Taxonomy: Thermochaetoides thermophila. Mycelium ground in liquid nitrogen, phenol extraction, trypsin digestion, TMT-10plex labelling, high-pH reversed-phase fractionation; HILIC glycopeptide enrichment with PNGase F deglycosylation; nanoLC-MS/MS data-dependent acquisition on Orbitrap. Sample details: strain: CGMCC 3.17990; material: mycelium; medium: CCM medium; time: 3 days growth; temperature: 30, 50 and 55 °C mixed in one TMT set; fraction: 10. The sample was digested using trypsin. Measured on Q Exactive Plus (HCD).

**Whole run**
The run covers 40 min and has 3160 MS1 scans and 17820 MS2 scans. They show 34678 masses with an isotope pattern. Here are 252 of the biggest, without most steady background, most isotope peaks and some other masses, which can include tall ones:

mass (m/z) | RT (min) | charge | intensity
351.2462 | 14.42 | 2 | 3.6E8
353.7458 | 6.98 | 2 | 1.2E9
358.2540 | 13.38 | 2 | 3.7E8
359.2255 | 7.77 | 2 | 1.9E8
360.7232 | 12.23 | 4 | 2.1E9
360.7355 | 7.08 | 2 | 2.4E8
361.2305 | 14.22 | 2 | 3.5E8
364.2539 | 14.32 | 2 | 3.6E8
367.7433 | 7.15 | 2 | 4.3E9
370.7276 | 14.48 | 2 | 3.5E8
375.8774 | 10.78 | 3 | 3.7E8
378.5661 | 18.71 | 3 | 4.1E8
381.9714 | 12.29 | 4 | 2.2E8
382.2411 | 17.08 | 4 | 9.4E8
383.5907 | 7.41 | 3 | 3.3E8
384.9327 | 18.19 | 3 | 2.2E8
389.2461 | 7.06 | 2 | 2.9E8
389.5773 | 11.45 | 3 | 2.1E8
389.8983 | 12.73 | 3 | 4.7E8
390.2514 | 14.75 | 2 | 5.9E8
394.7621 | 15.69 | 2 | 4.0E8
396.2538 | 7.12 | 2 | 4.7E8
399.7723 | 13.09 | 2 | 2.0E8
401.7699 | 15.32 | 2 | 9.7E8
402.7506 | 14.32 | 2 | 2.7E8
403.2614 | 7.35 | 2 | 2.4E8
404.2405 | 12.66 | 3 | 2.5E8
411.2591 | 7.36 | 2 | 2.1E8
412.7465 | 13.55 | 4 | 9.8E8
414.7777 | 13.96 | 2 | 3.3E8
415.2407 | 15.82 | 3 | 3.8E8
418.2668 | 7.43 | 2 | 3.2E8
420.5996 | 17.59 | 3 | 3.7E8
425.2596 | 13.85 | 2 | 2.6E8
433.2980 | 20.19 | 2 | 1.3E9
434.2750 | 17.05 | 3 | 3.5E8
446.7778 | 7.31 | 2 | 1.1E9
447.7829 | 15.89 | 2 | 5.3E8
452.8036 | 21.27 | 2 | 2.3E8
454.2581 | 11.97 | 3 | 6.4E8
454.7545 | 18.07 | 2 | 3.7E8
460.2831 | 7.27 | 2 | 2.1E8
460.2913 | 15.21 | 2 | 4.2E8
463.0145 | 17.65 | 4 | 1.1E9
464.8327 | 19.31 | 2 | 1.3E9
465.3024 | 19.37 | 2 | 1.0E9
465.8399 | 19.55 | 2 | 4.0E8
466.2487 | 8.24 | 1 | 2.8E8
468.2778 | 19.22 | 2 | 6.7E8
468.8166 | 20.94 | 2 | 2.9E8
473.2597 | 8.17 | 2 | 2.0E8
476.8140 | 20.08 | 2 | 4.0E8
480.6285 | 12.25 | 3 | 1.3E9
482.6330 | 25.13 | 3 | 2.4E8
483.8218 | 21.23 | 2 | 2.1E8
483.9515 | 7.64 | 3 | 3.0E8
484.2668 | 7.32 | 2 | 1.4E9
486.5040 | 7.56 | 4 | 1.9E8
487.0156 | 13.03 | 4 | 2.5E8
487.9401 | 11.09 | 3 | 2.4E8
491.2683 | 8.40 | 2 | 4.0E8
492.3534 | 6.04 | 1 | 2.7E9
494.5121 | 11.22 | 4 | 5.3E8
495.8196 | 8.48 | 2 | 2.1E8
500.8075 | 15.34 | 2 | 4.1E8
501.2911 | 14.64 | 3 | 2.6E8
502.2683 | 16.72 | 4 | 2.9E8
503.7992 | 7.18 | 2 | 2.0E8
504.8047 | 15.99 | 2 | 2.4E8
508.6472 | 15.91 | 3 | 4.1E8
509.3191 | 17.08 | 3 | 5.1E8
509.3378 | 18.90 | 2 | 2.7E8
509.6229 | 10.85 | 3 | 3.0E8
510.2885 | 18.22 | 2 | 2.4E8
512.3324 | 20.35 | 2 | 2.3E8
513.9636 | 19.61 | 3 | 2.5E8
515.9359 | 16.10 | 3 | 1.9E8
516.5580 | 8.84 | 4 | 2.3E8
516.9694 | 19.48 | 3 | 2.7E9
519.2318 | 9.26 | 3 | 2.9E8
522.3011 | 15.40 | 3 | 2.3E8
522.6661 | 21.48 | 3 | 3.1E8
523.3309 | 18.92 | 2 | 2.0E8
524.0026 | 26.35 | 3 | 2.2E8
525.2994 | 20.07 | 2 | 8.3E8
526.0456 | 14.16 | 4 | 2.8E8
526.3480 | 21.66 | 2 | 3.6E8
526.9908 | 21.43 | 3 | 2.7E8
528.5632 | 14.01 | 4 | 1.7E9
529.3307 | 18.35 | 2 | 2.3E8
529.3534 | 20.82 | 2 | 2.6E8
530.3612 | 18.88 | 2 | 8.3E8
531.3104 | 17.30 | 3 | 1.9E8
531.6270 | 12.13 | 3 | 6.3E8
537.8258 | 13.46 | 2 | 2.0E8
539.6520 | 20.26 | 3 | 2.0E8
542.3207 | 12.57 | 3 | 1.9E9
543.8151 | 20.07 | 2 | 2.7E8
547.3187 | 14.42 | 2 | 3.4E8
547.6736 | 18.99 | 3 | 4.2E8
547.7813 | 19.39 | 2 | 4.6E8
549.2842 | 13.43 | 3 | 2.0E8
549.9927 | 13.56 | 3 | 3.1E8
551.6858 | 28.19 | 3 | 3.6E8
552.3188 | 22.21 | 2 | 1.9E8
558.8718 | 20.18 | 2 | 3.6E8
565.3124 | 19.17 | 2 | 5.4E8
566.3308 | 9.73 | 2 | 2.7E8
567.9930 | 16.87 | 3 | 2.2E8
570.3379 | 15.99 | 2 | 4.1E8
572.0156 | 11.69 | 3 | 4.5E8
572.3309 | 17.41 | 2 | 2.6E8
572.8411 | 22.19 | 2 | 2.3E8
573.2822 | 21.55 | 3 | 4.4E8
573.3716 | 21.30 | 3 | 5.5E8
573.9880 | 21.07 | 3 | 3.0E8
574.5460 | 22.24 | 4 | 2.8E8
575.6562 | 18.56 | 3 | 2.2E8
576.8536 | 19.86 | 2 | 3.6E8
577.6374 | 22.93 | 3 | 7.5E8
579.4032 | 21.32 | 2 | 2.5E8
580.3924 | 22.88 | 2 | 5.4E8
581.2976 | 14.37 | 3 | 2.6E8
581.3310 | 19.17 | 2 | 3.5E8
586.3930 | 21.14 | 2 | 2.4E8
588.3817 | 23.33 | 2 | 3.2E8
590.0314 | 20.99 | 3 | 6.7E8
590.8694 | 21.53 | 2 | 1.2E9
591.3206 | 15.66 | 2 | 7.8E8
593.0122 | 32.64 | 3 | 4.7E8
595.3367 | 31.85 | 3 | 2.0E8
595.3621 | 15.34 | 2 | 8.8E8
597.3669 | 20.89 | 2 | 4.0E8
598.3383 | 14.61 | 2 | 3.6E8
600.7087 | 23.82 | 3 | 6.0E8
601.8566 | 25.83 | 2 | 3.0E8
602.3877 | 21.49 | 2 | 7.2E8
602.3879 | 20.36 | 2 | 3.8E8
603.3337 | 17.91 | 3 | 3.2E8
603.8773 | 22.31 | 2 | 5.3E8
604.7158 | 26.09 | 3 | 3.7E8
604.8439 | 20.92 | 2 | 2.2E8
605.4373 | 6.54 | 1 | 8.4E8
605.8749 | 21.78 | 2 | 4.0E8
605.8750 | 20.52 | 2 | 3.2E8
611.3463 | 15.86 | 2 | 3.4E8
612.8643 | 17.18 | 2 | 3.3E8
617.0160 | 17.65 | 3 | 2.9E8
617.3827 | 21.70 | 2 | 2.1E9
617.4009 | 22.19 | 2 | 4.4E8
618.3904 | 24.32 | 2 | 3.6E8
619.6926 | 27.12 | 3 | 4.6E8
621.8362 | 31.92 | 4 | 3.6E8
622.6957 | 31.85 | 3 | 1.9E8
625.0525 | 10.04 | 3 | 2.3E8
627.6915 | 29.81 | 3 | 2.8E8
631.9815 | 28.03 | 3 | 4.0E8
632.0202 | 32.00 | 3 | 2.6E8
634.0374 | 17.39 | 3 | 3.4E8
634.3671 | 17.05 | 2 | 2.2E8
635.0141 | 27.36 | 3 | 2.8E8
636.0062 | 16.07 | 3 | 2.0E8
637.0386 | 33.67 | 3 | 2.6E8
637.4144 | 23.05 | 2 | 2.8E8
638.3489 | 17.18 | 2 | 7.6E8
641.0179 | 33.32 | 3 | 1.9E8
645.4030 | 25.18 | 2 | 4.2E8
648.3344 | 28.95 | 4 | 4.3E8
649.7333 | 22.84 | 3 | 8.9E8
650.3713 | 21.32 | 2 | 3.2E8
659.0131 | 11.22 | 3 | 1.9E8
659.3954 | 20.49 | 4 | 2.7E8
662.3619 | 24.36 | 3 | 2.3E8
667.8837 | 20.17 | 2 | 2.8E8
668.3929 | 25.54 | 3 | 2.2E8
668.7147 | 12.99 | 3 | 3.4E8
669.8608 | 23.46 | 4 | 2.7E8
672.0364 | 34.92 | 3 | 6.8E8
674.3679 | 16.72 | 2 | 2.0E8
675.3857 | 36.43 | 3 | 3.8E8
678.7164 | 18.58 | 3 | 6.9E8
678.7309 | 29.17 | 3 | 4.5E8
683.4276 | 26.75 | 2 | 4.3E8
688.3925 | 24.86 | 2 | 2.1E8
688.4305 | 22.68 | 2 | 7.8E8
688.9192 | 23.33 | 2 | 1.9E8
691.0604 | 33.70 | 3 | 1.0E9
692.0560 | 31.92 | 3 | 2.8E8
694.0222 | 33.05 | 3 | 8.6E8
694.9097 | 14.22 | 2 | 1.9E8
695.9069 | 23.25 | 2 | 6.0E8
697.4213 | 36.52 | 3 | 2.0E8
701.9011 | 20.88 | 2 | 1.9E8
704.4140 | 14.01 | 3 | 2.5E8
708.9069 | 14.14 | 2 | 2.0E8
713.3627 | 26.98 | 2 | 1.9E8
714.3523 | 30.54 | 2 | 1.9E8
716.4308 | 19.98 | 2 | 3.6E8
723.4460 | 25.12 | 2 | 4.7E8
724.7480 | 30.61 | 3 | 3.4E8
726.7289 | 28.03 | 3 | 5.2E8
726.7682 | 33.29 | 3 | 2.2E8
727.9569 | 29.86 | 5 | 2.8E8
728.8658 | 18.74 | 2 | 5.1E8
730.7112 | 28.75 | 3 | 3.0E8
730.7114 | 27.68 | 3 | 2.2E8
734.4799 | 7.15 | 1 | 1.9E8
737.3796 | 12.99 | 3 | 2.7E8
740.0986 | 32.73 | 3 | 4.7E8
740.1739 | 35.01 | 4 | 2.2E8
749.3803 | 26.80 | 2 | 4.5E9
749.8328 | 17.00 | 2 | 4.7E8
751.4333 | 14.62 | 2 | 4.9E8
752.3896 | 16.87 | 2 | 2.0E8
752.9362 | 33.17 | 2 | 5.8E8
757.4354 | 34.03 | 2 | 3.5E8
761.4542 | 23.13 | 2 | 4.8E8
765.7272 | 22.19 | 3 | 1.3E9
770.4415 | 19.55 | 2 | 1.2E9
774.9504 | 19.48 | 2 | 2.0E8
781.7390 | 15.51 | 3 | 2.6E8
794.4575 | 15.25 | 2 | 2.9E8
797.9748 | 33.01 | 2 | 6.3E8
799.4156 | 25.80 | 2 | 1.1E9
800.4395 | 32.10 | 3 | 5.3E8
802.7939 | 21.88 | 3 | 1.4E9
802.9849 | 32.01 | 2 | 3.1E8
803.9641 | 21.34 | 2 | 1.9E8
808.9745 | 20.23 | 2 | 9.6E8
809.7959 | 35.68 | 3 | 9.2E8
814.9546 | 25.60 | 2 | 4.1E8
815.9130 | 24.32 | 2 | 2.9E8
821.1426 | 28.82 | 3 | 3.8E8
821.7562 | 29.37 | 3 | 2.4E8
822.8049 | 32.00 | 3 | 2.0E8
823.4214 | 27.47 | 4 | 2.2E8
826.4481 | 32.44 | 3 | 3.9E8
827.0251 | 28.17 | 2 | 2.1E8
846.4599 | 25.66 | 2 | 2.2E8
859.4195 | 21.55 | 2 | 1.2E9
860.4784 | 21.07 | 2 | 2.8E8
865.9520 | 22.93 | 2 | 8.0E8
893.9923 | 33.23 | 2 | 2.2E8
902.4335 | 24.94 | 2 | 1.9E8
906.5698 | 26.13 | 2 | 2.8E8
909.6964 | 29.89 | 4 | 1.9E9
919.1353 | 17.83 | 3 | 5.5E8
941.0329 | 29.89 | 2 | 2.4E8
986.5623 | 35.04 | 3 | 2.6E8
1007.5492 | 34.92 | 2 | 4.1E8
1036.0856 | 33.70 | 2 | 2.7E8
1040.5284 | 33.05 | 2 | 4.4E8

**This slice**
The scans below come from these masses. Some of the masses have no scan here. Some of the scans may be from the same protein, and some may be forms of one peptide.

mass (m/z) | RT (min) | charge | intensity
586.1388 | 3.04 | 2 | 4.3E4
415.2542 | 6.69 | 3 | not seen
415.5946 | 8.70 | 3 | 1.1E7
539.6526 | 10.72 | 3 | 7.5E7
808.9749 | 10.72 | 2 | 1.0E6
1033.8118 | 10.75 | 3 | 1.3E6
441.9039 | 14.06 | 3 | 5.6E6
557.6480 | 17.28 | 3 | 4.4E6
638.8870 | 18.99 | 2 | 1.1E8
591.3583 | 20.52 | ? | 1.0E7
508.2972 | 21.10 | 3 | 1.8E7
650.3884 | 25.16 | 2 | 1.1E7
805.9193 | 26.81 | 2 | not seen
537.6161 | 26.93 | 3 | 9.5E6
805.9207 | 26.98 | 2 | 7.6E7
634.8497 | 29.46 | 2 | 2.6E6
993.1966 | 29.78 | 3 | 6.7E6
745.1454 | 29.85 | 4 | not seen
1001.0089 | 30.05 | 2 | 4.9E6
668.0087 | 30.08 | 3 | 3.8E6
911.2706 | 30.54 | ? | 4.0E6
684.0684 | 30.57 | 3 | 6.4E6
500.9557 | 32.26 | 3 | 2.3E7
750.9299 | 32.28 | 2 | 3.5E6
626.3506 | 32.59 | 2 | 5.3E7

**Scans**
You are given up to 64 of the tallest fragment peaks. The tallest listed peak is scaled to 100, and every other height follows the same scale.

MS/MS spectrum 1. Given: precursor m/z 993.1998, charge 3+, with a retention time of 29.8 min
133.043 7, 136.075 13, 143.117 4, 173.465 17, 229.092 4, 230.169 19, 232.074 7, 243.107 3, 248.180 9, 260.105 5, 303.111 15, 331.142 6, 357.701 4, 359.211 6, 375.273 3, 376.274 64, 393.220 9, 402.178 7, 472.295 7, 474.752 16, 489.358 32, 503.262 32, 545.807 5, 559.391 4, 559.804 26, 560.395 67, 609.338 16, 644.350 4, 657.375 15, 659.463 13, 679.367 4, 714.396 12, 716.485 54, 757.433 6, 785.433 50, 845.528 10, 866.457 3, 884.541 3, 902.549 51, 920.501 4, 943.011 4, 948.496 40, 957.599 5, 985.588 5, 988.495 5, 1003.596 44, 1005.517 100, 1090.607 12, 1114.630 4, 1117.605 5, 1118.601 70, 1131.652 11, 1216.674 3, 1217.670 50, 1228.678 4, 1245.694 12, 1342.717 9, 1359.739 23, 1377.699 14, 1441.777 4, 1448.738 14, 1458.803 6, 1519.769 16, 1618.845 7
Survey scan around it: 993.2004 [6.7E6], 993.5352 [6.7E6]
Fragment ions:
376.274	y1 +K(tmt)
489.358	y2 +I
560.395	y3 +A
659.463	y4 +V
716.485	y5 +G
845.528	y6 +E
902.549	y7 +G
1003.596	y8 +T
1131.652	y9 +Q
1245.694	y10 +N
1359.739	y11 +N
1458.803	y12 +V
359.211	b1 +(tmt)-E
472.295	b2 +L
657.375	b4 +GQ
714.396	b5 +G
785.433	b6 +A
948.496	b7 +Y
1005.517	b8 +G
1118.601	b9 +I
1217.670	b10 +V
1377.699	b11 +C(cam)
1448.738	b12 +A
1519.769	b13 +A
1618.845	b14 +V
884.541	y7-18
985.588	y8-18
1114.630	y9-17
1228.678	y10-17
1342.717	y11-17
1441.777	y12-17
988.495	b8-17
757.433	a6
920.501	a7
1090.607	a9
229.092	int NN
232.074	int C(cam)A
243.107	int NQ
260.105	int VC(cam)
303.111	int C(cam)AA
331.142	int VC(cam)A
402.178	int VC(cam)AA
133.043	imm. C(cam)
136.075	imm. Y
230.169	intact tag
Rank 1: (tmt)-ELGQGAYGIVC(cam)AAVNNQTGEGVAIK(tmt) 99%
Source protein: Mitogen-activated protein kinase (CTHT_0063880, G0SEI6, Chaetomium thermophilum)

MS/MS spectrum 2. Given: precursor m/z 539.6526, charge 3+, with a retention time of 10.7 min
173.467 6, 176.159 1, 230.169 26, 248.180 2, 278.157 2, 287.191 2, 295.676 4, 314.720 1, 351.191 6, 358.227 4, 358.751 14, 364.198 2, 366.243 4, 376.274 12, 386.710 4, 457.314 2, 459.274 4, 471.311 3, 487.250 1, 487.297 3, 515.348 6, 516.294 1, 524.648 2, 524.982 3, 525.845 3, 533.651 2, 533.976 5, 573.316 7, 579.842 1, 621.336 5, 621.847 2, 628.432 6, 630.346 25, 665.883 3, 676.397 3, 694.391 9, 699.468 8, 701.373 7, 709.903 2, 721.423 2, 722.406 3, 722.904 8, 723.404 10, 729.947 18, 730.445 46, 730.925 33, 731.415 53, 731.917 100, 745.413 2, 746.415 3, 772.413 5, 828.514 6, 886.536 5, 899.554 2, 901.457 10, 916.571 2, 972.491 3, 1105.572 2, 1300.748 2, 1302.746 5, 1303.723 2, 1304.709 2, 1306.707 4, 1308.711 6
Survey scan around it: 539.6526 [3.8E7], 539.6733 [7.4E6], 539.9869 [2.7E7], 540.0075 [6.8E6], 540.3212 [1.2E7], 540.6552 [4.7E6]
Fragment ions:
376.274	y1 +K(tmt)
358.751	y4^2+ +ALR
916.571	y6 +AE
579.842	y8^2+ +NQ
665.883	y10^2+ +AT
287.191	b1 +(tmt)-G
358.227	b2 +A
459.274	b3 +T
573.316	b4 +N
701.373	b5 +Q
772.413	b6 +A
901.457	b7 +E
972.491	b8 +A
621.336	b10^2+ +LR
515.348	y2-17
628.432	y3-17
314.720	y3-17^2+
699.468	y4-17
828.514	y5-17
899.554	y6-17
621.847	y9-17^2+
533.651	prec-18^3+
533.976	prec-17^3+
230.169	intact tag
Rank 1: (tmt)-GATNQAEALRK(tmt) 99%
Source protein: Thioredoxin-like protein (CTHT_0014430, G0S1Q4, Chaetomium thermophilum)

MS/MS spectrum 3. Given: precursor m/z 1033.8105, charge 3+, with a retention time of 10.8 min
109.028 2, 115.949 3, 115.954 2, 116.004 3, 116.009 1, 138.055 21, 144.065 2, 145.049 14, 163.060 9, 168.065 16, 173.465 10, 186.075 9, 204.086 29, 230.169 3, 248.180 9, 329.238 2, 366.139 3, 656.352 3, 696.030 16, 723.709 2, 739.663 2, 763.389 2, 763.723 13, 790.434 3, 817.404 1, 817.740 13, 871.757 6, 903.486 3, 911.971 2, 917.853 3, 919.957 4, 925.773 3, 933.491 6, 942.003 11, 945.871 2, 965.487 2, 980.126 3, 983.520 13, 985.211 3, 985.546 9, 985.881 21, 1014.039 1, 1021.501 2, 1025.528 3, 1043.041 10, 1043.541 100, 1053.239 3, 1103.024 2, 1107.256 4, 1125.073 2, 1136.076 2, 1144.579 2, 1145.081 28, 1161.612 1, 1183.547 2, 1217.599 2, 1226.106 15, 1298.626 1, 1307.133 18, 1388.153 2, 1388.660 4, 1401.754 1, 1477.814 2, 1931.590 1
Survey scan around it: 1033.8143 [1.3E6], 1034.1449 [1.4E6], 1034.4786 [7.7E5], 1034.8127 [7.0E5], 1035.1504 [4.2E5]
Fragment ions: -
Rank 1: unknown

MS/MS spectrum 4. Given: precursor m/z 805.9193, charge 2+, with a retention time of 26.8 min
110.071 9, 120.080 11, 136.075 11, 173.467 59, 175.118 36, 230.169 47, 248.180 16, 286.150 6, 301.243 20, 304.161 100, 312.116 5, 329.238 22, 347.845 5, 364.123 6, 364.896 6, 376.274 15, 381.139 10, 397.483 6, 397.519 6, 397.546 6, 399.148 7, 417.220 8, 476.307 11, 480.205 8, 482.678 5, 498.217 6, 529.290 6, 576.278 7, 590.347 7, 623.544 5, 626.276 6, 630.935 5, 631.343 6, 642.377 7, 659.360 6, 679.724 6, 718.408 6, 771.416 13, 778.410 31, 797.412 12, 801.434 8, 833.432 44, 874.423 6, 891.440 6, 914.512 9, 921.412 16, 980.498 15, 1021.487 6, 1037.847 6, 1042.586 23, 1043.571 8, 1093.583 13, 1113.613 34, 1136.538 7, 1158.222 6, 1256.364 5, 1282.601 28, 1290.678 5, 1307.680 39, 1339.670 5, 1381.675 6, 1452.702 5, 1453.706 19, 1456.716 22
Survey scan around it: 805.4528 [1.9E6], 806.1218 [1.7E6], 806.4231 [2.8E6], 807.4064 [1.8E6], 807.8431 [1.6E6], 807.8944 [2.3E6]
Fragment ions:
175.118	y1 +R
304.161	y2 +E
631.343	y5 +IVD
778.410	y6 +F
1021.487	y8 +QD
1282.601	y10 +FN
329.238	b1 +(tmt)-V
476.307	b2 +F
590.347	b3 +N
718.408	b4 +Q
833.432	b5 +D
980.498	b6 +F
1093.583	b7 +I
1307.680	b9 +VD
286.150	y2-18
301.243	a1
797.412	prec-17^2+
120.080	imm. F
230.169	intact tag
Rank 1: (tmt)-VFNQDFIVDER 99%
Source protein: Mitogen-activated protein kinase (CTHT_0063880, G0SEI6, Chaetomium thermophilum)

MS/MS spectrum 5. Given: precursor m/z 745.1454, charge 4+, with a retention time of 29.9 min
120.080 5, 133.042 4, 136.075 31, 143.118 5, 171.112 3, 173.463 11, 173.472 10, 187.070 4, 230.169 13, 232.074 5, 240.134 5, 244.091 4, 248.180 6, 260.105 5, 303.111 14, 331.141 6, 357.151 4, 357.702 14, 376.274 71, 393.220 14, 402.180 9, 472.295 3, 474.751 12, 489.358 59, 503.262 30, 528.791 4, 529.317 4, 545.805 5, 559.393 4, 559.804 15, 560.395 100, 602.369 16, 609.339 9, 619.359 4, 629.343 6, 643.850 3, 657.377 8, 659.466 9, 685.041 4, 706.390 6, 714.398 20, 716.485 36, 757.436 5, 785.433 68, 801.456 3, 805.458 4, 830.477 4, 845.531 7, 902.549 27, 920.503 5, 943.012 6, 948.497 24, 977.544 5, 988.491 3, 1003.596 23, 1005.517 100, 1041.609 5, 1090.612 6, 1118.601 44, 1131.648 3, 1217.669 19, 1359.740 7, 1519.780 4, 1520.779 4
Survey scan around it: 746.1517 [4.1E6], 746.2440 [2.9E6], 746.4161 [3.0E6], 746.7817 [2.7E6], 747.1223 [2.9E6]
Same neutral mass as scan 1, at another charge and at about the same time. The peaks in common include that scan's y3, y4, y5, y6, y7, y8, y9 and y11.
Fragment ions:
376.274	y1 +K(tmt)
489.358	y2 +I
560.395	y3 +A
659.466	y4 +V
716.485	y5 +G
845.531	y6 +E
902.549	y7 +G
1003.596	y8 +T
1131.648	y9 +Q
1359.740	y11 +NN
472.295	b2 +(tmt)-EL
529.317	b3 +G
657.377	b4 +Q
714.398	b5 +G
785.433	b6 +A
948.497	b7 +Y
1005.517	b8 +G
1118.601	b9 +I
1217.669	b10 +V
1519.780	b13 +C(cam)AA
988.491	b8-17
757.436	a6
920.503	a7
1090.612	a9
143.118	int LG-28
171.112	int LG
187.070	int GE
232.074	int C(cam)A
244.091	int GEG
260.105	int VC(cam)
303.111	int C(cam)AA
331.141	int VC(cam)A
357.151	int NNQ
402.180	int VC(cam)AA
133.042	imm. C(cam)
136.075	imm. Y
230.169	intact tag
1520.779	b13 iso1
Rank 1: (tmt)-ELGQGAYGIVC(cam)AAVNNQTGEGVAIK(tmt) 90%
Source protein: Mitogen-activated protein kinase (CTHT_0063880, G0SEI6, Chaetomium thermophilum)

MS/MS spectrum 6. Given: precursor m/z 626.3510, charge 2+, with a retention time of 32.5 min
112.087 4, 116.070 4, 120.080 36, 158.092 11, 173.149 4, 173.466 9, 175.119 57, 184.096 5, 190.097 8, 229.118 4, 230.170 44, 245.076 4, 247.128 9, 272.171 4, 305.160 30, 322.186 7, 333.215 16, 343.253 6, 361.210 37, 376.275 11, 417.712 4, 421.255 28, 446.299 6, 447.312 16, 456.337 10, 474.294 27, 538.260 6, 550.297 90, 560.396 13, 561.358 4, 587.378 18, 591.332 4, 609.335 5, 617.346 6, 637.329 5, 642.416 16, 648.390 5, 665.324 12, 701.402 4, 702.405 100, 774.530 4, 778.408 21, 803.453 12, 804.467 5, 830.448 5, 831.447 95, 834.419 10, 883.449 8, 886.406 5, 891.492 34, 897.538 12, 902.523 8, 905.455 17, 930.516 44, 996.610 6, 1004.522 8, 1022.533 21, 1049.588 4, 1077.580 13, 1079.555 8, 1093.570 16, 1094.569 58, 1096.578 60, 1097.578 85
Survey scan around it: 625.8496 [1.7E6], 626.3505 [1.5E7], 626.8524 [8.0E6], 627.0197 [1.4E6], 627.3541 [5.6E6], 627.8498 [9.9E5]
Fragment ions:
175.119	y1 +R
322.186	y2 +F
421.255	y3 +V
550.297	y4 +E
665.324	y5 +D
778.408	y6 +L
891.492	y7 +I
361.210	b1 +(tmt)-M
474.294	b2 +I
587.378	b3 +L
702.405	b4 +D
831.447	b5 +E
930.516	b6 +V
1077.580	b7 +F
158.092	y1-17
305.160	y2-17
333.215	a1
446.299	a2
803.453	a5
902.523	a6
1049.588	a7
617.346	prec-18^2+
229.118	int LD
245.076	int DE
112.087	imm. R-17
120.080	imm. F
230.170	intact tag
Rank 1: (tmt)-MILDEVFR 99%
Source protein: Mitogen-activated protein kinase (CTHT_0063880, G0SEI6, Chaetomium thermophilum)

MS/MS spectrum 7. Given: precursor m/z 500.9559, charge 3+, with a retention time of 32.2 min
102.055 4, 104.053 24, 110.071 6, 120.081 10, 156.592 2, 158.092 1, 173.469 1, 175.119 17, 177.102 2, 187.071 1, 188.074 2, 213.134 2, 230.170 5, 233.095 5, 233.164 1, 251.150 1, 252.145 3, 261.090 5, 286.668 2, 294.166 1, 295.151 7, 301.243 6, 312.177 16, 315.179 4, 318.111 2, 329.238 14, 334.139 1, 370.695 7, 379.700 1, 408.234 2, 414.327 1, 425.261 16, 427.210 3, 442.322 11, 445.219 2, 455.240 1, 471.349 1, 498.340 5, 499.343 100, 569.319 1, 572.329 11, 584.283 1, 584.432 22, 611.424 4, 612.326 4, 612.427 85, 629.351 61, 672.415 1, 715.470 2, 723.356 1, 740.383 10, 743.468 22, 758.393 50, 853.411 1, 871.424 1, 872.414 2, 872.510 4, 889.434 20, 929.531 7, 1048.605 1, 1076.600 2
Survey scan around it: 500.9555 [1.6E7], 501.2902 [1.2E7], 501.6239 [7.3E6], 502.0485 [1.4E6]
Fragment ions:
175.119	y1 +R
312.177	y2 +H
156.592	y2^2+
425.261	y3 +I
213.134	y3^2+
572.329	y4 +F
286.668	y4^2+
629.351	y5 +G
315.179	y5^2+
758.393	y6 +E
379.700	y6^2+
889.434	y7 +M
445.219	y7^2+
329.238	b1 +(tmt)-V
442.322	b2 +I
499.343	b3 +G
612.427	b4 +I
743.468	b5 +M
872.510	b6 +E
929.531	b7 +G
1076.600	b8 +F
158.092	y1-17
294.166	y2-18
295.151	y2-17
408.234	y3-17
612.326	y5-17
740.383	y6-18
370.695	y6-18^2+
871.424	y7-18
872.414	y7-17
301.243	a1
414.327	a2
471.349	a3
584.432	a4
715.470	a5
1048.605	a8
187.071	int EG
233.095	int ME-28
251.150	int IH
261.090	int ME
318.111	int MEG
334.139	int EGF
455.240	int GFIH
102.055	imm. E
104.053	imm. M
110.071	imm. H
120.081	imm. F
230.170	intact tag
Rank 1: (tmt)-VIGIMEGFIHR 99%
Source protein: tRNA ligase (CTHT_0034810, G0S6G2, Chaetomium thermophilum)

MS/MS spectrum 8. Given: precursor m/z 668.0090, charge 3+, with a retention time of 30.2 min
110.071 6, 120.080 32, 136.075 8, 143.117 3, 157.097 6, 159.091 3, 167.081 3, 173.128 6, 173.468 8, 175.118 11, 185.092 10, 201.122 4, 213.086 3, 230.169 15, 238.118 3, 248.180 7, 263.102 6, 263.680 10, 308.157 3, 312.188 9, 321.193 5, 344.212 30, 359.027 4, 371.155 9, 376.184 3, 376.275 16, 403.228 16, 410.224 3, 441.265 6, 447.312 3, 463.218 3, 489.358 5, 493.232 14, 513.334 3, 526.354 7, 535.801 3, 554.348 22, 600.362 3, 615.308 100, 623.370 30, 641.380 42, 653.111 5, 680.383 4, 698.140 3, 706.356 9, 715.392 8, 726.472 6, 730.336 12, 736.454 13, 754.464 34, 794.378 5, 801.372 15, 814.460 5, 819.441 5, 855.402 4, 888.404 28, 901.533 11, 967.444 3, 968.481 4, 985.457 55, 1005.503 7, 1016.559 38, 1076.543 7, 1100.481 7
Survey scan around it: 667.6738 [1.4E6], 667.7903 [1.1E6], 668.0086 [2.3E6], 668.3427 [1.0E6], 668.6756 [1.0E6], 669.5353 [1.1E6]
Fragment ions:
175.118	y1 +R
403.228	y3 +VE
615.308	y5 +PD
308.157	y5^2+
730.336	y6 +D
801.372	y7 +A
888.404	y8 +S
985.457	y9 +P
493.232	y9^2+
1100.481	y10 +D
344.212	b1 +(tmt)-N
441.265	b2 +P
554.348	b3 +I
641.380	b4 +S
754.464	b5 +L
901.533	b6 +F
1016.559	b7 +D
967.444	y9-18
623.370	b4-18
736.454	b5-18
526.354	a3
726.472	a5
157.097	int PS-28
167.081	int PS-18
173.128	int IS-28
185.092	int PS
201.122	int IS
213.086	int DP
263.102	int FD
371.155	int DPSA
376.184	int LFD
463.218	int SLFD
120.080	imm. F
230.169	intact tag
Rank 1: (tmt)-NPISLFDPSADPDVER as its M+1 isotope 99%
Source protein: von Willebrand domain-containing protein (CTHT_0003900, G0RZR5, Chaetomium thermophilum)

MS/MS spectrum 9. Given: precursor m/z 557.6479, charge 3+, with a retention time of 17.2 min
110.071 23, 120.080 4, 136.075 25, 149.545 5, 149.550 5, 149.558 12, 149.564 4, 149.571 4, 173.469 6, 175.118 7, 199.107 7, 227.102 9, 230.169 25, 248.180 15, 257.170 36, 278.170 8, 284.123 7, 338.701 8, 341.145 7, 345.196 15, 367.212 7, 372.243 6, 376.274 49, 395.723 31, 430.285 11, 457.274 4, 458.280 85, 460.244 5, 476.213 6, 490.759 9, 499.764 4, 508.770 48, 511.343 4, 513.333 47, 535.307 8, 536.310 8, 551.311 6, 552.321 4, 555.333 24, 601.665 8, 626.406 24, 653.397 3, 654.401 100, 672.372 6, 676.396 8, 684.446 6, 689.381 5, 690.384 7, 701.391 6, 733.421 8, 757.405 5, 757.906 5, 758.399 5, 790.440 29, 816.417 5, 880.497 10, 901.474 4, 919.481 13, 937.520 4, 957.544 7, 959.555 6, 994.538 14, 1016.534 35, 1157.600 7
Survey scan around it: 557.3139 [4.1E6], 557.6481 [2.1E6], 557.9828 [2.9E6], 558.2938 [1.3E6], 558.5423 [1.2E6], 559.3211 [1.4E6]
Fragment ions:
376.274	y1 +K(tmt)
513.333	y2 +H
257.170	y2^2+
676.396	y3 +Y
338.701	y3^2+
733.421	y4 +G
367.212	y4^2+
790.440	y5 +G
395.723	y5^2+
919.481	y6 +E
460.244	y6^2+
1016.534	y7 +P
508.770	y7^2+
345.196	b1 +(tmt)-D
458.280	b2 +I
555.333	b3 +P
654.401	b4 +V
880.497	b6 +PE
937.520	b7 +G
994.538	b8 +G
1157.600	b9 +Y
901.474	y6-18
499.764	y7-18^2+
430.285	a2
626.406	a4
551.311	prec-18^3+
199.107	int PE-28
227.102	int PE
284.123	int PEG
341.145	int PEGG
110.071	imm. H
136.075	imm. Y
230.169	intact tag
Rank 1: (tmt)-DIPVPEGGYHK(tmt) as its M+1 isotope 99%
Source protein: sphingolipid C(9)-methyltransferase (CTHT_0071450, G0SFN1, Chaetomium thermophilum)

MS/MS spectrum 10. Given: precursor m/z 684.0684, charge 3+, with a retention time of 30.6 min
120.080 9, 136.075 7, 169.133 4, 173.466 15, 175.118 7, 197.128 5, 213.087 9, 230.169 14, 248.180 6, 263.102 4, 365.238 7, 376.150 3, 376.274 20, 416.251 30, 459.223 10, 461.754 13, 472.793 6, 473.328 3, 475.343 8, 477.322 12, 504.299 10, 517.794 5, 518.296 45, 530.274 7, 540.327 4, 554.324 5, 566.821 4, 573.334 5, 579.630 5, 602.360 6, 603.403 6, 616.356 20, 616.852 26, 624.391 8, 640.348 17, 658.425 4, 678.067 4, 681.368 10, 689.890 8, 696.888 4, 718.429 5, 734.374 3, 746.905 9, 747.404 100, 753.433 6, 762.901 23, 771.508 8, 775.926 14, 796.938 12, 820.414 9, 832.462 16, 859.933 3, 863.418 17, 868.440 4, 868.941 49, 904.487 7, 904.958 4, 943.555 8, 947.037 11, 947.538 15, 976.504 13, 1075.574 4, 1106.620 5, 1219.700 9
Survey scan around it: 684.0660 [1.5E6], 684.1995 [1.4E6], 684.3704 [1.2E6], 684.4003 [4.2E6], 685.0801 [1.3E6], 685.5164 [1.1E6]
Fragment ions:
175.118	y1 +R
658.425	y6
771.508	y7 +L
943.555	y9 +GD
1106.620	y10 +Y
1219.700	y11 +L
416.251	b3^2+ +(tmt)-K(tmt)ED
472.793	b4^2+ +L
554.324	b5^2+ +Y
640.348	b7^2+ +GD
696.888	b8^2+ +L
775.926	b10^2+ +TG
832.462	b11^2+ +L
678.067	prec-18^3+
136.075	imm. Y
230.169	intact tag
Rank 1: (tmt)-K(tmt)EDLYGDLTGLIVR 99%
Source protein: Monopolin complex subunit Csm1/Pcs1 C-terminal domain-containing protein (CTHT_0034220, G0S653, Chaetomium thermophilum)

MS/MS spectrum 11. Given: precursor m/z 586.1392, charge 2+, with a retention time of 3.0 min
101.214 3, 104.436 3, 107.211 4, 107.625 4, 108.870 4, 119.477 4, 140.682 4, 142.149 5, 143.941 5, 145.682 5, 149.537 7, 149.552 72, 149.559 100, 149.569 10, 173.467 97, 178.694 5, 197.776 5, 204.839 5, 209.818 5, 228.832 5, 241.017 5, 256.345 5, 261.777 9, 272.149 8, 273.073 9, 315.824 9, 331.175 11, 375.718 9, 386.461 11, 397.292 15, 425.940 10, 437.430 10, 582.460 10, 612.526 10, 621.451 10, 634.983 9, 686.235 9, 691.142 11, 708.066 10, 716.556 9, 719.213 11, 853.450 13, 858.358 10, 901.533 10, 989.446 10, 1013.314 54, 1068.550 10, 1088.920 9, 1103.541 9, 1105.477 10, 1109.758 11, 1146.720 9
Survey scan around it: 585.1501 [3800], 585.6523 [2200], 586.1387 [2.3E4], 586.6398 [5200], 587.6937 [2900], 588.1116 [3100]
Fragment ions: -
Rank 1: unidentified

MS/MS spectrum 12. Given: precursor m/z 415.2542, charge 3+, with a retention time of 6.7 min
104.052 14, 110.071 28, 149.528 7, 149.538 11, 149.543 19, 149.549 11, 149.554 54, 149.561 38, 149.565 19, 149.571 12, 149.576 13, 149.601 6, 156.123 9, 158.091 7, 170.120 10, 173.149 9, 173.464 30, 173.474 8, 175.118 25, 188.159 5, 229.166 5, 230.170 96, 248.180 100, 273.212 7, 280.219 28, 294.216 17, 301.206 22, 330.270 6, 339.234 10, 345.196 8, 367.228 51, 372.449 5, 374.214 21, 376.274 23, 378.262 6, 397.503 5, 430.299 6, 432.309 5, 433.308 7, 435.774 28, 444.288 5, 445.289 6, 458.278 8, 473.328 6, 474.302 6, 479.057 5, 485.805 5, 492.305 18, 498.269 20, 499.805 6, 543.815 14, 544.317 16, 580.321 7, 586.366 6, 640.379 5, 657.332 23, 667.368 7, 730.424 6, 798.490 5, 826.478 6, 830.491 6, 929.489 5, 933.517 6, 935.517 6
Fragment ions:
175.118	y1 +R
374.214	y3 +QA
657.332	y6 +PAD
294.216	b1^2+ +(tmt)-K(tmt)
378.262	b3^2+ +PA
435.774	b4^2+ +D
499.805	b5^2+ +Q
158.091	y1-17
230.170	intact tag
Rank 1: (tmt)-K(tmt)PADQAR 65% or another sequence or form 35%
Source protein: sphingolipid C(9)-methyltransferase (CTHT_0071450, G0SFN1, Chaetomium thermophilum), if the peptide is right

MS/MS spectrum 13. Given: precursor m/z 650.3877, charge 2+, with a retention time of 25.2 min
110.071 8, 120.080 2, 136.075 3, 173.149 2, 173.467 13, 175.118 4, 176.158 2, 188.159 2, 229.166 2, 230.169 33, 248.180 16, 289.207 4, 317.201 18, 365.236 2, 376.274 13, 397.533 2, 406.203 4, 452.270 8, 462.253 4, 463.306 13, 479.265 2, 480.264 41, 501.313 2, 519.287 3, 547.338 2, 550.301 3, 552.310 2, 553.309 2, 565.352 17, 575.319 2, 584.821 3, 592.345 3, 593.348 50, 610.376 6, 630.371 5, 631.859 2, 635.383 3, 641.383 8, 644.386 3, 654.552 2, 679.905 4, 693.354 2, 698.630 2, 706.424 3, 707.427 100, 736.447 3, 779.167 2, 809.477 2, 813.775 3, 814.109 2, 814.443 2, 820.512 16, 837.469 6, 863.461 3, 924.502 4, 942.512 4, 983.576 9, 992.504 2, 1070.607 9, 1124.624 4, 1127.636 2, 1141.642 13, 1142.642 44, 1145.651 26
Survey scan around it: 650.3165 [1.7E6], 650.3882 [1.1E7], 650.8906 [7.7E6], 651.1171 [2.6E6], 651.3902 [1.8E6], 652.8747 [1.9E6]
Fragment ions:
376.274	y1 +K(tmt)
463.306	y2 +S
610.376	y3 +F
707.427	y4 +P
820.512	y5 +L
983.576	y6 +Y
317.201	b1 +(tmt)-S
480.264	b2 +Y
593.348	b3 +L
837.469	b5 +PF
924.502	b6 +S
462.253	b2-18
289.207	a1
452.270	a2
565.352	a3
809.477	a5
641.383	prec-18^2+
120.080	imm. F
136.075	imm. Y
230.169	intact tag
Rank 1: (tmt)-SYLPFSK(tmt) 99%
Source protein: Acid phosphatase-like protein (CTHT_0038450, G0S8K9, Chaetomium thermophilum)

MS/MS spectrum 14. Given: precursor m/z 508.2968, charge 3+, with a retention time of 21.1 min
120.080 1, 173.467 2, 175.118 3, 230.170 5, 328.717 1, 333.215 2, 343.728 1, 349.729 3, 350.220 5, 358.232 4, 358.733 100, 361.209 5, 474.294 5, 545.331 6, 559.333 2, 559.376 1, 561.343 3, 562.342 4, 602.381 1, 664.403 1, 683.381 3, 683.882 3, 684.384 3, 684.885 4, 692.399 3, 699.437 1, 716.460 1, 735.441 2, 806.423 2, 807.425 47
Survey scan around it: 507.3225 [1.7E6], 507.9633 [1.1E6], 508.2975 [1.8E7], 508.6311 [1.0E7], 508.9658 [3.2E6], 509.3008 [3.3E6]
Fragment ions:
175.118	y1 +R
716.460	y4 +PSK(tmt)
358.733	y4^2+
361.209	b1 +(tmt)-M
474.294	b2 +L
545.331	b3 +A
692.399	b4 +F
807.425	b5 +D
602.381	y3-17
699.437	y4-17
349.729	y4-18^2+
350.220	y4-17^2+
333.215	a1
664.403	a4
120.080	imm. F
230.170	intact tag
Rank 1: (tmt)-MLAFDPSK(tmt)R 99%
Source protein: Mitogen-activated protein kinase (CTHT_0063880, G0SEI6, Chaetomium thermophilum)

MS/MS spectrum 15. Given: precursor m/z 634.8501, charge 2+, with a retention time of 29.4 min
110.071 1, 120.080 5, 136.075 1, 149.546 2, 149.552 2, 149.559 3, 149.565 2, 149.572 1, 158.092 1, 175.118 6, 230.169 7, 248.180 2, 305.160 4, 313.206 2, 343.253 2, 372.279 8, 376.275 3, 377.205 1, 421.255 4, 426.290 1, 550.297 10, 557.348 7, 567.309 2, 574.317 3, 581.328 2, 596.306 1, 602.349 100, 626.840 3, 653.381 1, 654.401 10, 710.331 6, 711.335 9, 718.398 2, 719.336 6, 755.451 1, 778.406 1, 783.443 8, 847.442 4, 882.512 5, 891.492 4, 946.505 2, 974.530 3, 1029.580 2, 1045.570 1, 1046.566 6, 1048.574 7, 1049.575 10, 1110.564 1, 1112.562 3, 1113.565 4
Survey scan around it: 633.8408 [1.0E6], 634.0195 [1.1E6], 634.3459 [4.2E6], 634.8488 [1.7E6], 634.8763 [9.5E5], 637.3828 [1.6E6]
Fragment ions:
175.118	y1 +R
421.255	y3 +VF
550.297	y4 +E
778.406	y6 +LD
891.492	y7 +I
377.205	b1 +(tmt)-M(ox)
718.398	b4 +ILD
847.442	b5 +E
946.505	b6 +V
158.092	y1-17
305.160	y2-17
426.290	b2-64
654.401	b4-64
783.443	b5-64
882.512	b6-64
1029.580	b7-64
602.349	prec-64^2+
120.080	imm. F
230.169	intact tag
Rank 1: (tmt)-M(ox)ILDEVFR as its M+1 isotope 99%
Source protein: Mitogen-activated protein kinase (CTHT_0063880, G0SEI6, Chaetomium thermophilum)

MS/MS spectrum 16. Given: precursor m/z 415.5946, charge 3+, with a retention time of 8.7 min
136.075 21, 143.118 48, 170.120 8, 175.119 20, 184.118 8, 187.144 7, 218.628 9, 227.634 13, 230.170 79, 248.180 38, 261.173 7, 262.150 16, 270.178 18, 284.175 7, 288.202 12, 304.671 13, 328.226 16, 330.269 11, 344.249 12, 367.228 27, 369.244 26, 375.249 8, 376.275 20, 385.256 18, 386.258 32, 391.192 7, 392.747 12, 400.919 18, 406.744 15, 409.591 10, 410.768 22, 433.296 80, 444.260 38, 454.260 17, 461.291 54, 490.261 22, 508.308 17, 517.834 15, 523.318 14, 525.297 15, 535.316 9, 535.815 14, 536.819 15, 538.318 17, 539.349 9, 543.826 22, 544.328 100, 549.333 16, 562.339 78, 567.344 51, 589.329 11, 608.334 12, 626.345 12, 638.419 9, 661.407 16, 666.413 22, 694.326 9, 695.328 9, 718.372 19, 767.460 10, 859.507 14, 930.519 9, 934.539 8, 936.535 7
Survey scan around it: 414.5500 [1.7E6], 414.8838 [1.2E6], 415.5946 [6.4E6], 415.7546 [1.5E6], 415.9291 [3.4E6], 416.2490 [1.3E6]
Fragment ions:
376.275	y1 +K(tmt)
433.296	y2 +G
562.339	y3 +E
661.407	y4 +V
859.507	y6 +PT
406.744	b5^2+
544.328	y3-18
567.344	b3-17
284.175	b3-17^2+
666.413	b4-17
409.591	prec-18^3+
230.170	intact tag
Rank 1: (tmt)-RPTVEGK(tmt) 99%
Source protein: Putative motor protein (CTHT_0010980, G0S0R6, Chaetomium thermophilum)

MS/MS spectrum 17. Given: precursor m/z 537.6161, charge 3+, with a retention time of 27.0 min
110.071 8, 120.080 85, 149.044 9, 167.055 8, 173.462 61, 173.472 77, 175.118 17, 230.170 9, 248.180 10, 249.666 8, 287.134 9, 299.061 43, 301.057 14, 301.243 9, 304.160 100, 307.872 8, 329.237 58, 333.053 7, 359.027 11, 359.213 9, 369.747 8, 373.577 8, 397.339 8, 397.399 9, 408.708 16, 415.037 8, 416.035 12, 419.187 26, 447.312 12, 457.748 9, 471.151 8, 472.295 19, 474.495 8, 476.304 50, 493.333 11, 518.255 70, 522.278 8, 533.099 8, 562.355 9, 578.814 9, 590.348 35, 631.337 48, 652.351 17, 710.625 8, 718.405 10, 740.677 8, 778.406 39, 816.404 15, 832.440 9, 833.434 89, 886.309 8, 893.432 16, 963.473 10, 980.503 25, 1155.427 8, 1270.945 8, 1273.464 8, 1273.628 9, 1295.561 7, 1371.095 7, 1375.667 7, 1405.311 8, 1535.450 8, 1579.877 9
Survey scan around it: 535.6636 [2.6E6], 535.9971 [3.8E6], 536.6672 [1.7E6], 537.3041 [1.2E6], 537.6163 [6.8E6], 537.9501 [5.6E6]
The same neutral mass as scan 4, in a different charge state and at about the same time. Recurring here: scan 4's b3, b4, b5, b6, y1, y2, y5 and y6.
Fragment ions:
175.118	y1 +R
304.160	y2 +E
419.187	y3 +D
518.255	y4 +V
631.337	y5 +I
778.406	y6 +F
893.432	y7 +D
329.237	b1 +(tmt)-V
476.304	b2 +F
590.348	b3 +N
718.405	b4 +Q
833.434	b5 +D
980.503	b6 +F
287.134	y2-17
816.404	b5-17
963.473	b6-17
301.243	a1
562.355	a3
120.080	imm. F
230.170	intact tag
Rank 1: (tmt)-VFNQDFIVDER 99%
Source protein: Mitogen-activated protein kinase (CTHT_0063880, G0SEI6, Chaetomium thermophilum)

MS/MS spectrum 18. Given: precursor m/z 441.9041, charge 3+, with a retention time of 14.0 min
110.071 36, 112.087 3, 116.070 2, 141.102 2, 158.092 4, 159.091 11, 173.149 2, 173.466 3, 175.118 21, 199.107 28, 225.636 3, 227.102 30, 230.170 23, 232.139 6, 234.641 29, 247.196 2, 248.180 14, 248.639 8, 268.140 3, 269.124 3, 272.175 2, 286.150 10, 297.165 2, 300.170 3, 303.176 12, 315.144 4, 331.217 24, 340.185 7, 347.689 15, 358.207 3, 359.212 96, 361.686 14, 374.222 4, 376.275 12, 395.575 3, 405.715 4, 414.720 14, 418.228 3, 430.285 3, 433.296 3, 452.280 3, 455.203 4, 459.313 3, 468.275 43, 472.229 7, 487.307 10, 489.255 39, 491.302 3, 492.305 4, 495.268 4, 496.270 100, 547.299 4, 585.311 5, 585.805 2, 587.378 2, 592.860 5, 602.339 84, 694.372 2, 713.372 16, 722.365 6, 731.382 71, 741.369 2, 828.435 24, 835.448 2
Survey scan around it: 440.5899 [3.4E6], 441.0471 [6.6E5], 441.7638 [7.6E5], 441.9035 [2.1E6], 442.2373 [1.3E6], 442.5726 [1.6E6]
Fragment ions:
175.118	y1 +R
303.176	y2 +Q
489.255	y3 +W
602.339	y4 +L
731.382	y5 +E
828.435	y6 +P
414.720	y6^2+
359.212	b1 +(tmt)-E
496.270	b2 +H
248.639	b2^2+
297.165	b3^2+ +P
722.365	b4 +E
361.686	b4^2+
835.448	b5 +L
418.228	b5^2+
158.092	y1-17
286.150	y2-17
472.229	y3-17
585.311	y4-17
713.372	y5-18
405.715	y6-18^2+
331.217	a1
468.275	a2
694.372	a4
199.107	int PE-28
227.102	int PE
272.175	int LW-28
300.170	int LW
315.144	int WQ
340.185	int PEL
110.071	imm. H
112.087	imm. R-17
159.091	imm. W
230.170	intact tag
Rank 1: (tmt)-EHPELWQR 99%
Source protein: tRNA ligase (CTHT_0034810, G0S6G2, Chaetomium thermophilum)

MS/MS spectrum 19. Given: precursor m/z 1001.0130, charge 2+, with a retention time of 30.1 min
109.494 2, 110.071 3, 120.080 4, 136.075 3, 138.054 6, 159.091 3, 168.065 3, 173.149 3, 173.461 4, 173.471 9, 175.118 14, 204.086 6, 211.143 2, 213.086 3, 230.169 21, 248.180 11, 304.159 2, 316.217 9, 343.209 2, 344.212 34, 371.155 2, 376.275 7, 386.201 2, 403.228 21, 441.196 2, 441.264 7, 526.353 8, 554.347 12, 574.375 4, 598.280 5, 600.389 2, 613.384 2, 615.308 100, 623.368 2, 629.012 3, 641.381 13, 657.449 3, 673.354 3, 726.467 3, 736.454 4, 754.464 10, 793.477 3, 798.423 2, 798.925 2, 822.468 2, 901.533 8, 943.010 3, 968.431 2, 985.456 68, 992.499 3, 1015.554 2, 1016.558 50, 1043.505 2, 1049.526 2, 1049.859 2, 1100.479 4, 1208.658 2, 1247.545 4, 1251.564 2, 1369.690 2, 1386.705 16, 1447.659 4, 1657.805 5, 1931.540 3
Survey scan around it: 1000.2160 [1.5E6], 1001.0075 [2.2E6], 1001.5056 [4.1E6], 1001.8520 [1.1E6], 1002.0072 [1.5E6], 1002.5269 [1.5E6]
Fragment ions:
175.118	y1 +R
304.159	y2 +E
403.228	y3 +V
615.308	y5 +PD
985.456	y9
1100.479	y10 +D
1247.545	y11 +F
1447.659	y13 +SL
1657.805	y15 +PI
344.212	b1 +(tmt)-N
441.264	b2 +P
554.347	b3 +I
641.381	b4 +S
754.464	b5 +L
901.533	b6 +F
1016.558	b7 +D
1386.705	b11
386.201	y3-17
598.280	y5-17
968.431	y9-17
623.368	b4-18
736.454	b5-18
1369.690	b11-17
316.217	a1
526.353	a3
613.384	a4
726.467	a5
992.499	prec-17^2+
211.143	int PI
213.086	int DP
371.155	int DPSA
441.196	int PDVE
673.354	int PISLFD
120.080	imm. F
230.169	intact tag
Rank 1: (tmt)-NPISLFDPSADPDVER 90%
Source protein: von Willebrand domain-containing protein (CTHT_0003900, G0RZR5, Chaetomium thermophilum)

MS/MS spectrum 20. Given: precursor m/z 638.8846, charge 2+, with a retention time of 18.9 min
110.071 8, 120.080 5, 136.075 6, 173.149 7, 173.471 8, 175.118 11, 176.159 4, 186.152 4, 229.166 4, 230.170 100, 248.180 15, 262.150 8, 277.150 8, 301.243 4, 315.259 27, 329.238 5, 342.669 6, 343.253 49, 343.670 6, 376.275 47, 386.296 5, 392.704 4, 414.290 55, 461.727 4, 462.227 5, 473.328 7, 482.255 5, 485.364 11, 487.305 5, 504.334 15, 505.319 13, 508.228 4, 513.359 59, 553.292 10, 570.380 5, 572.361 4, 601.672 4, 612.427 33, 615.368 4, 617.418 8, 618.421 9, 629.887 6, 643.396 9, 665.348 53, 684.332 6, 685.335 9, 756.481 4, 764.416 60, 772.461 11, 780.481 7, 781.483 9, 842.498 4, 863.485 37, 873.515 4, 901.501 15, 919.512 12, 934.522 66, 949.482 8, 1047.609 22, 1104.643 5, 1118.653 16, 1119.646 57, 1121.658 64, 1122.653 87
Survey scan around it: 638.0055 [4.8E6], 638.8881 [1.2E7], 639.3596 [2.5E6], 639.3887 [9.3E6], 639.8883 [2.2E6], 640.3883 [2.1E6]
Fragment ions:
376.275	y1 +K(tmt)
505.319	y2 +E
665.348	y3 +C(cam)
764.416	y4 +V
863.485	y5 +V
934.522	y6 +A
343.253	b1 +(tmt)-L
414.290	b2 +A
513.359	b3 +V
612.427	b4 +V
772.461	b5 +C(cam)
901.501	b6 +E
487.305	y2-18
315.259	a1
386.296	a2
485.364	a3
629.887	prec-18^2+
230.170	intact tag
Rank 1: (tmt)-LAVVC(cam)EK(tmt) 99%
Source protein: sphingolipid C(9)-methyltransferase (CTHT_0071450, G0SFN1, Chaetomium thermophilum)

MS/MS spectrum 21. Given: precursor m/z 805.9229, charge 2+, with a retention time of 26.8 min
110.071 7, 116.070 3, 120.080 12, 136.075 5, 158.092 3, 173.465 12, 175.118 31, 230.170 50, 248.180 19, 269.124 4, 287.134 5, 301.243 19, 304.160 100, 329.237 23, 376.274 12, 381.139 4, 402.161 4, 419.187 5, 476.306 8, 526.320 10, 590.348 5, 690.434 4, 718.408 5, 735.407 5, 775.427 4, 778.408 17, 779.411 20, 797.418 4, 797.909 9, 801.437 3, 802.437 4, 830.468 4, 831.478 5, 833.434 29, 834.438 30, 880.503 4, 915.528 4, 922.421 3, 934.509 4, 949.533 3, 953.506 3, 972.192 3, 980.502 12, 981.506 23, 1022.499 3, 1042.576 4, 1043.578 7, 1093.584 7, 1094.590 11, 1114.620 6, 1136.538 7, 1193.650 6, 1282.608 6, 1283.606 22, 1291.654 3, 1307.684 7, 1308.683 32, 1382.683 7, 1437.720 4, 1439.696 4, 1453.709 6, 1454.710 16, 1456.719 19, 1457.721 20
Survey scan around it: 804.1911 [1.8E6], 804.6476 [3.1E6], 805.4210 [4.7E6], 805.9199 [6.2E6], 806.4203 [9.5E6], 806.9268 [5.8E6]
The same neutral mass as scan 17, in a different charge state and at about the same time. The peaks in common include scan 17's b3, b4, b5, b6, y1, y2, y3 and y6.
Fragment ions:
175.118	y1 +R
304.160	y2 +E
419.187	y3 +D
778.408	y6 +FIV
1282.608	y10
329.237	b1 +(tmt)-V
476.306	b2 +F
590.348	b3 +N
718.408	b4 +Q
833.434	b5 +D
980.502	b6 +F
1093.584	b7 +I
1307.684	b9 +VD
158.092	y1-17
287.134	y2-17
402.161	y3-17
301.243	a1
120.080	imm. F
230.170	intact tag
834.438	b5 iso1
Rank 1: (tmt)-VFNQDFIVDER 99%
Source protein: Mitogen-activated protein kinase (CTHT_0063880, G0SEI6, Chaetomium thermophilum)

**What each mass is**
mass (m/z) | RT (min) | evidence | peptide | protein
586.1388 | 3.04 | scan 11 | unknown | -
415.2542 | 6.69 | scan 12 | (tmt)-K(tmt)PADQAR (uncertain) | sphingolipid C(9)-methyltransferase (G0SFN1), if the peptide is right
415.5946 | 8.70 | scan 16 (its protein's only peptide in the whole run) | (tmt)-RPTVEGK(tmt) | Putative motor protein (G0S0R6) (rests on one peptide)
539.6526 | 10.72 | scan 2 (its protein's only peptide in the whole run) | (tmt)-GATNQAEALRK(tmt) | Thioredoxin-like protein (G0S1Q4) (rests on one peptide)
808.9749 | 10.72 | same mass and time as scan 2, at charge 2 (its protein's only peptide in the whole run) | (tmt)-GATNQAEALRK(tmt) | Thioredoxin-like protein (G0S1Q4) (rests on one peptide)
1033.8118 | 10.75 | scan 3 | unknown | -
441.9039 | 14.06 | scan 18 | (tmt)-EHPELWQR | tRNA ligase (G0S6G2)
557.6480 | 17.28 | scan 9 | (tmt)-DIPVPEGGYHK(tmt) as its M+1 isotope | sphingolipid C(9)-methyltransferase (G0SFN1)
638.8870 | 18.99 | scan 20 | (tmt)-LAVVC(cam)EK(tmt) | sphingolipid C(9)-methyltransferase (G0SFN1)
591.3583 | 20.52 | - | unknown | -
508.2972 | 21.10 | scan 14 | (tmt)-MLAFDPSK(tmt)R | Mitogen-activated protein kinase (G0SEI6)
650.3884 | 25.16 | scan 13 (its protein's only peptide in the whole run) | (tmt)-SYLPFSK(tmt) | Acid phosphatase-like protein (G0S8K9) (rests on one peptide)
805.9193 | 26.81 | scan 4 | (tmt)-VFNQDFIVDER | Mitogen-activated protein kinase (G0SEI6)
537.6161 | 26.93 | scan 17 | (tmt)-VFNQDFIVDER | Mitogen-activated protein kinase (G0SEI6)
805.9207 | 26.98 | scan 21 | (tmt)-VFNQDFIVDER | Mitogen-activated protein kinase (G0SEI6)
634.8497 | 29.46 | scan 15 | (tmt)-M(ox)ILDEVFR as its M+1 isotope | Mitogen-activated protein kinase (G0SEI6)
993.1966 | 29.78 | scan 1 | (tmt)-ELGQGAYGIVC(cam)AAVNNQTGEGVAIK(tmt) | Mitogen-activated protein kinase (G0SEI6)
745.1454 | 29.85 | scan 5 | (tmt)-ELGQGAYGIVC(cam)AAVNNQTGEGVAIK(tmt) | Mitogen-activated protein kinase (G0SEI6)
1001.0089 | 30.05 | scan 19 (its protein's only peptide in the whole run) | (tmt)-NPISLFDPSADPDVER | von Willebrand domain-containing protein (G0RZR5) (rests on one peptide)
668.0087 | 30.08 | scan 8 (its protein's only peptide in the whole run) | (tmt)-NPISLFDPSADPDVER as its M+1 isotope | von Willebrand domain-containing protein (G0RZR5) (rests on one peptide)
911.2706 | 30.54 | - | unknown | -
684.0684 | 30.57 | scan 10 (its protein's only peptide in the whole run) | (tmt)-K(tmt)EDLYGDLTGLIVR | Monopolin complex subunit Csm1/Pcs1 C-terminal domain-containing protein (G0S653) (rests on one peptide)
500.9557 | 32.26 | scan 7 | (tmt)-VIGIMEGFIHR | tRNA ligase (G0S6G2)
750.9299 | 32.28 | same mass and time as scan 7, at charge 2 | (tmt)-VIGIMEGFIHR | tRNA ligase (G0S6G2)
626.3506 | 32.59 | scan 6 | (tmt)-MILDEVFR | Mitogen-activated protein kinase (G0SEI6)

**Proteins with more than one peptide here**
- Scans 1, 4, 5, 6, 14, 15, 17 and 21: 4 peptides of Mitogen-activated protein kinase (CTHT_0063880, G0SEI6, Chaetomium thermophilum). These scans cover residues 12-22, 28-52, 294-302 and 346-353 of its 411 residues.
- Scans 7 and 18: 2 peptides of tRNA ligase (CTHT_0034810, G0S6G2, Chaetomium thermophilum). These scans cover residues 542-552 and 713-720 of its 846 residues.
- Scans 9 and 20: 2 peptides of sphingolipid C(9)-methyltransferase (CTHT_0071450, G0SFN1, Chaetomium thermophilum). These scans cover residues 249-255 and 322-332 of its 527 residues. Scan 12 may belong here too.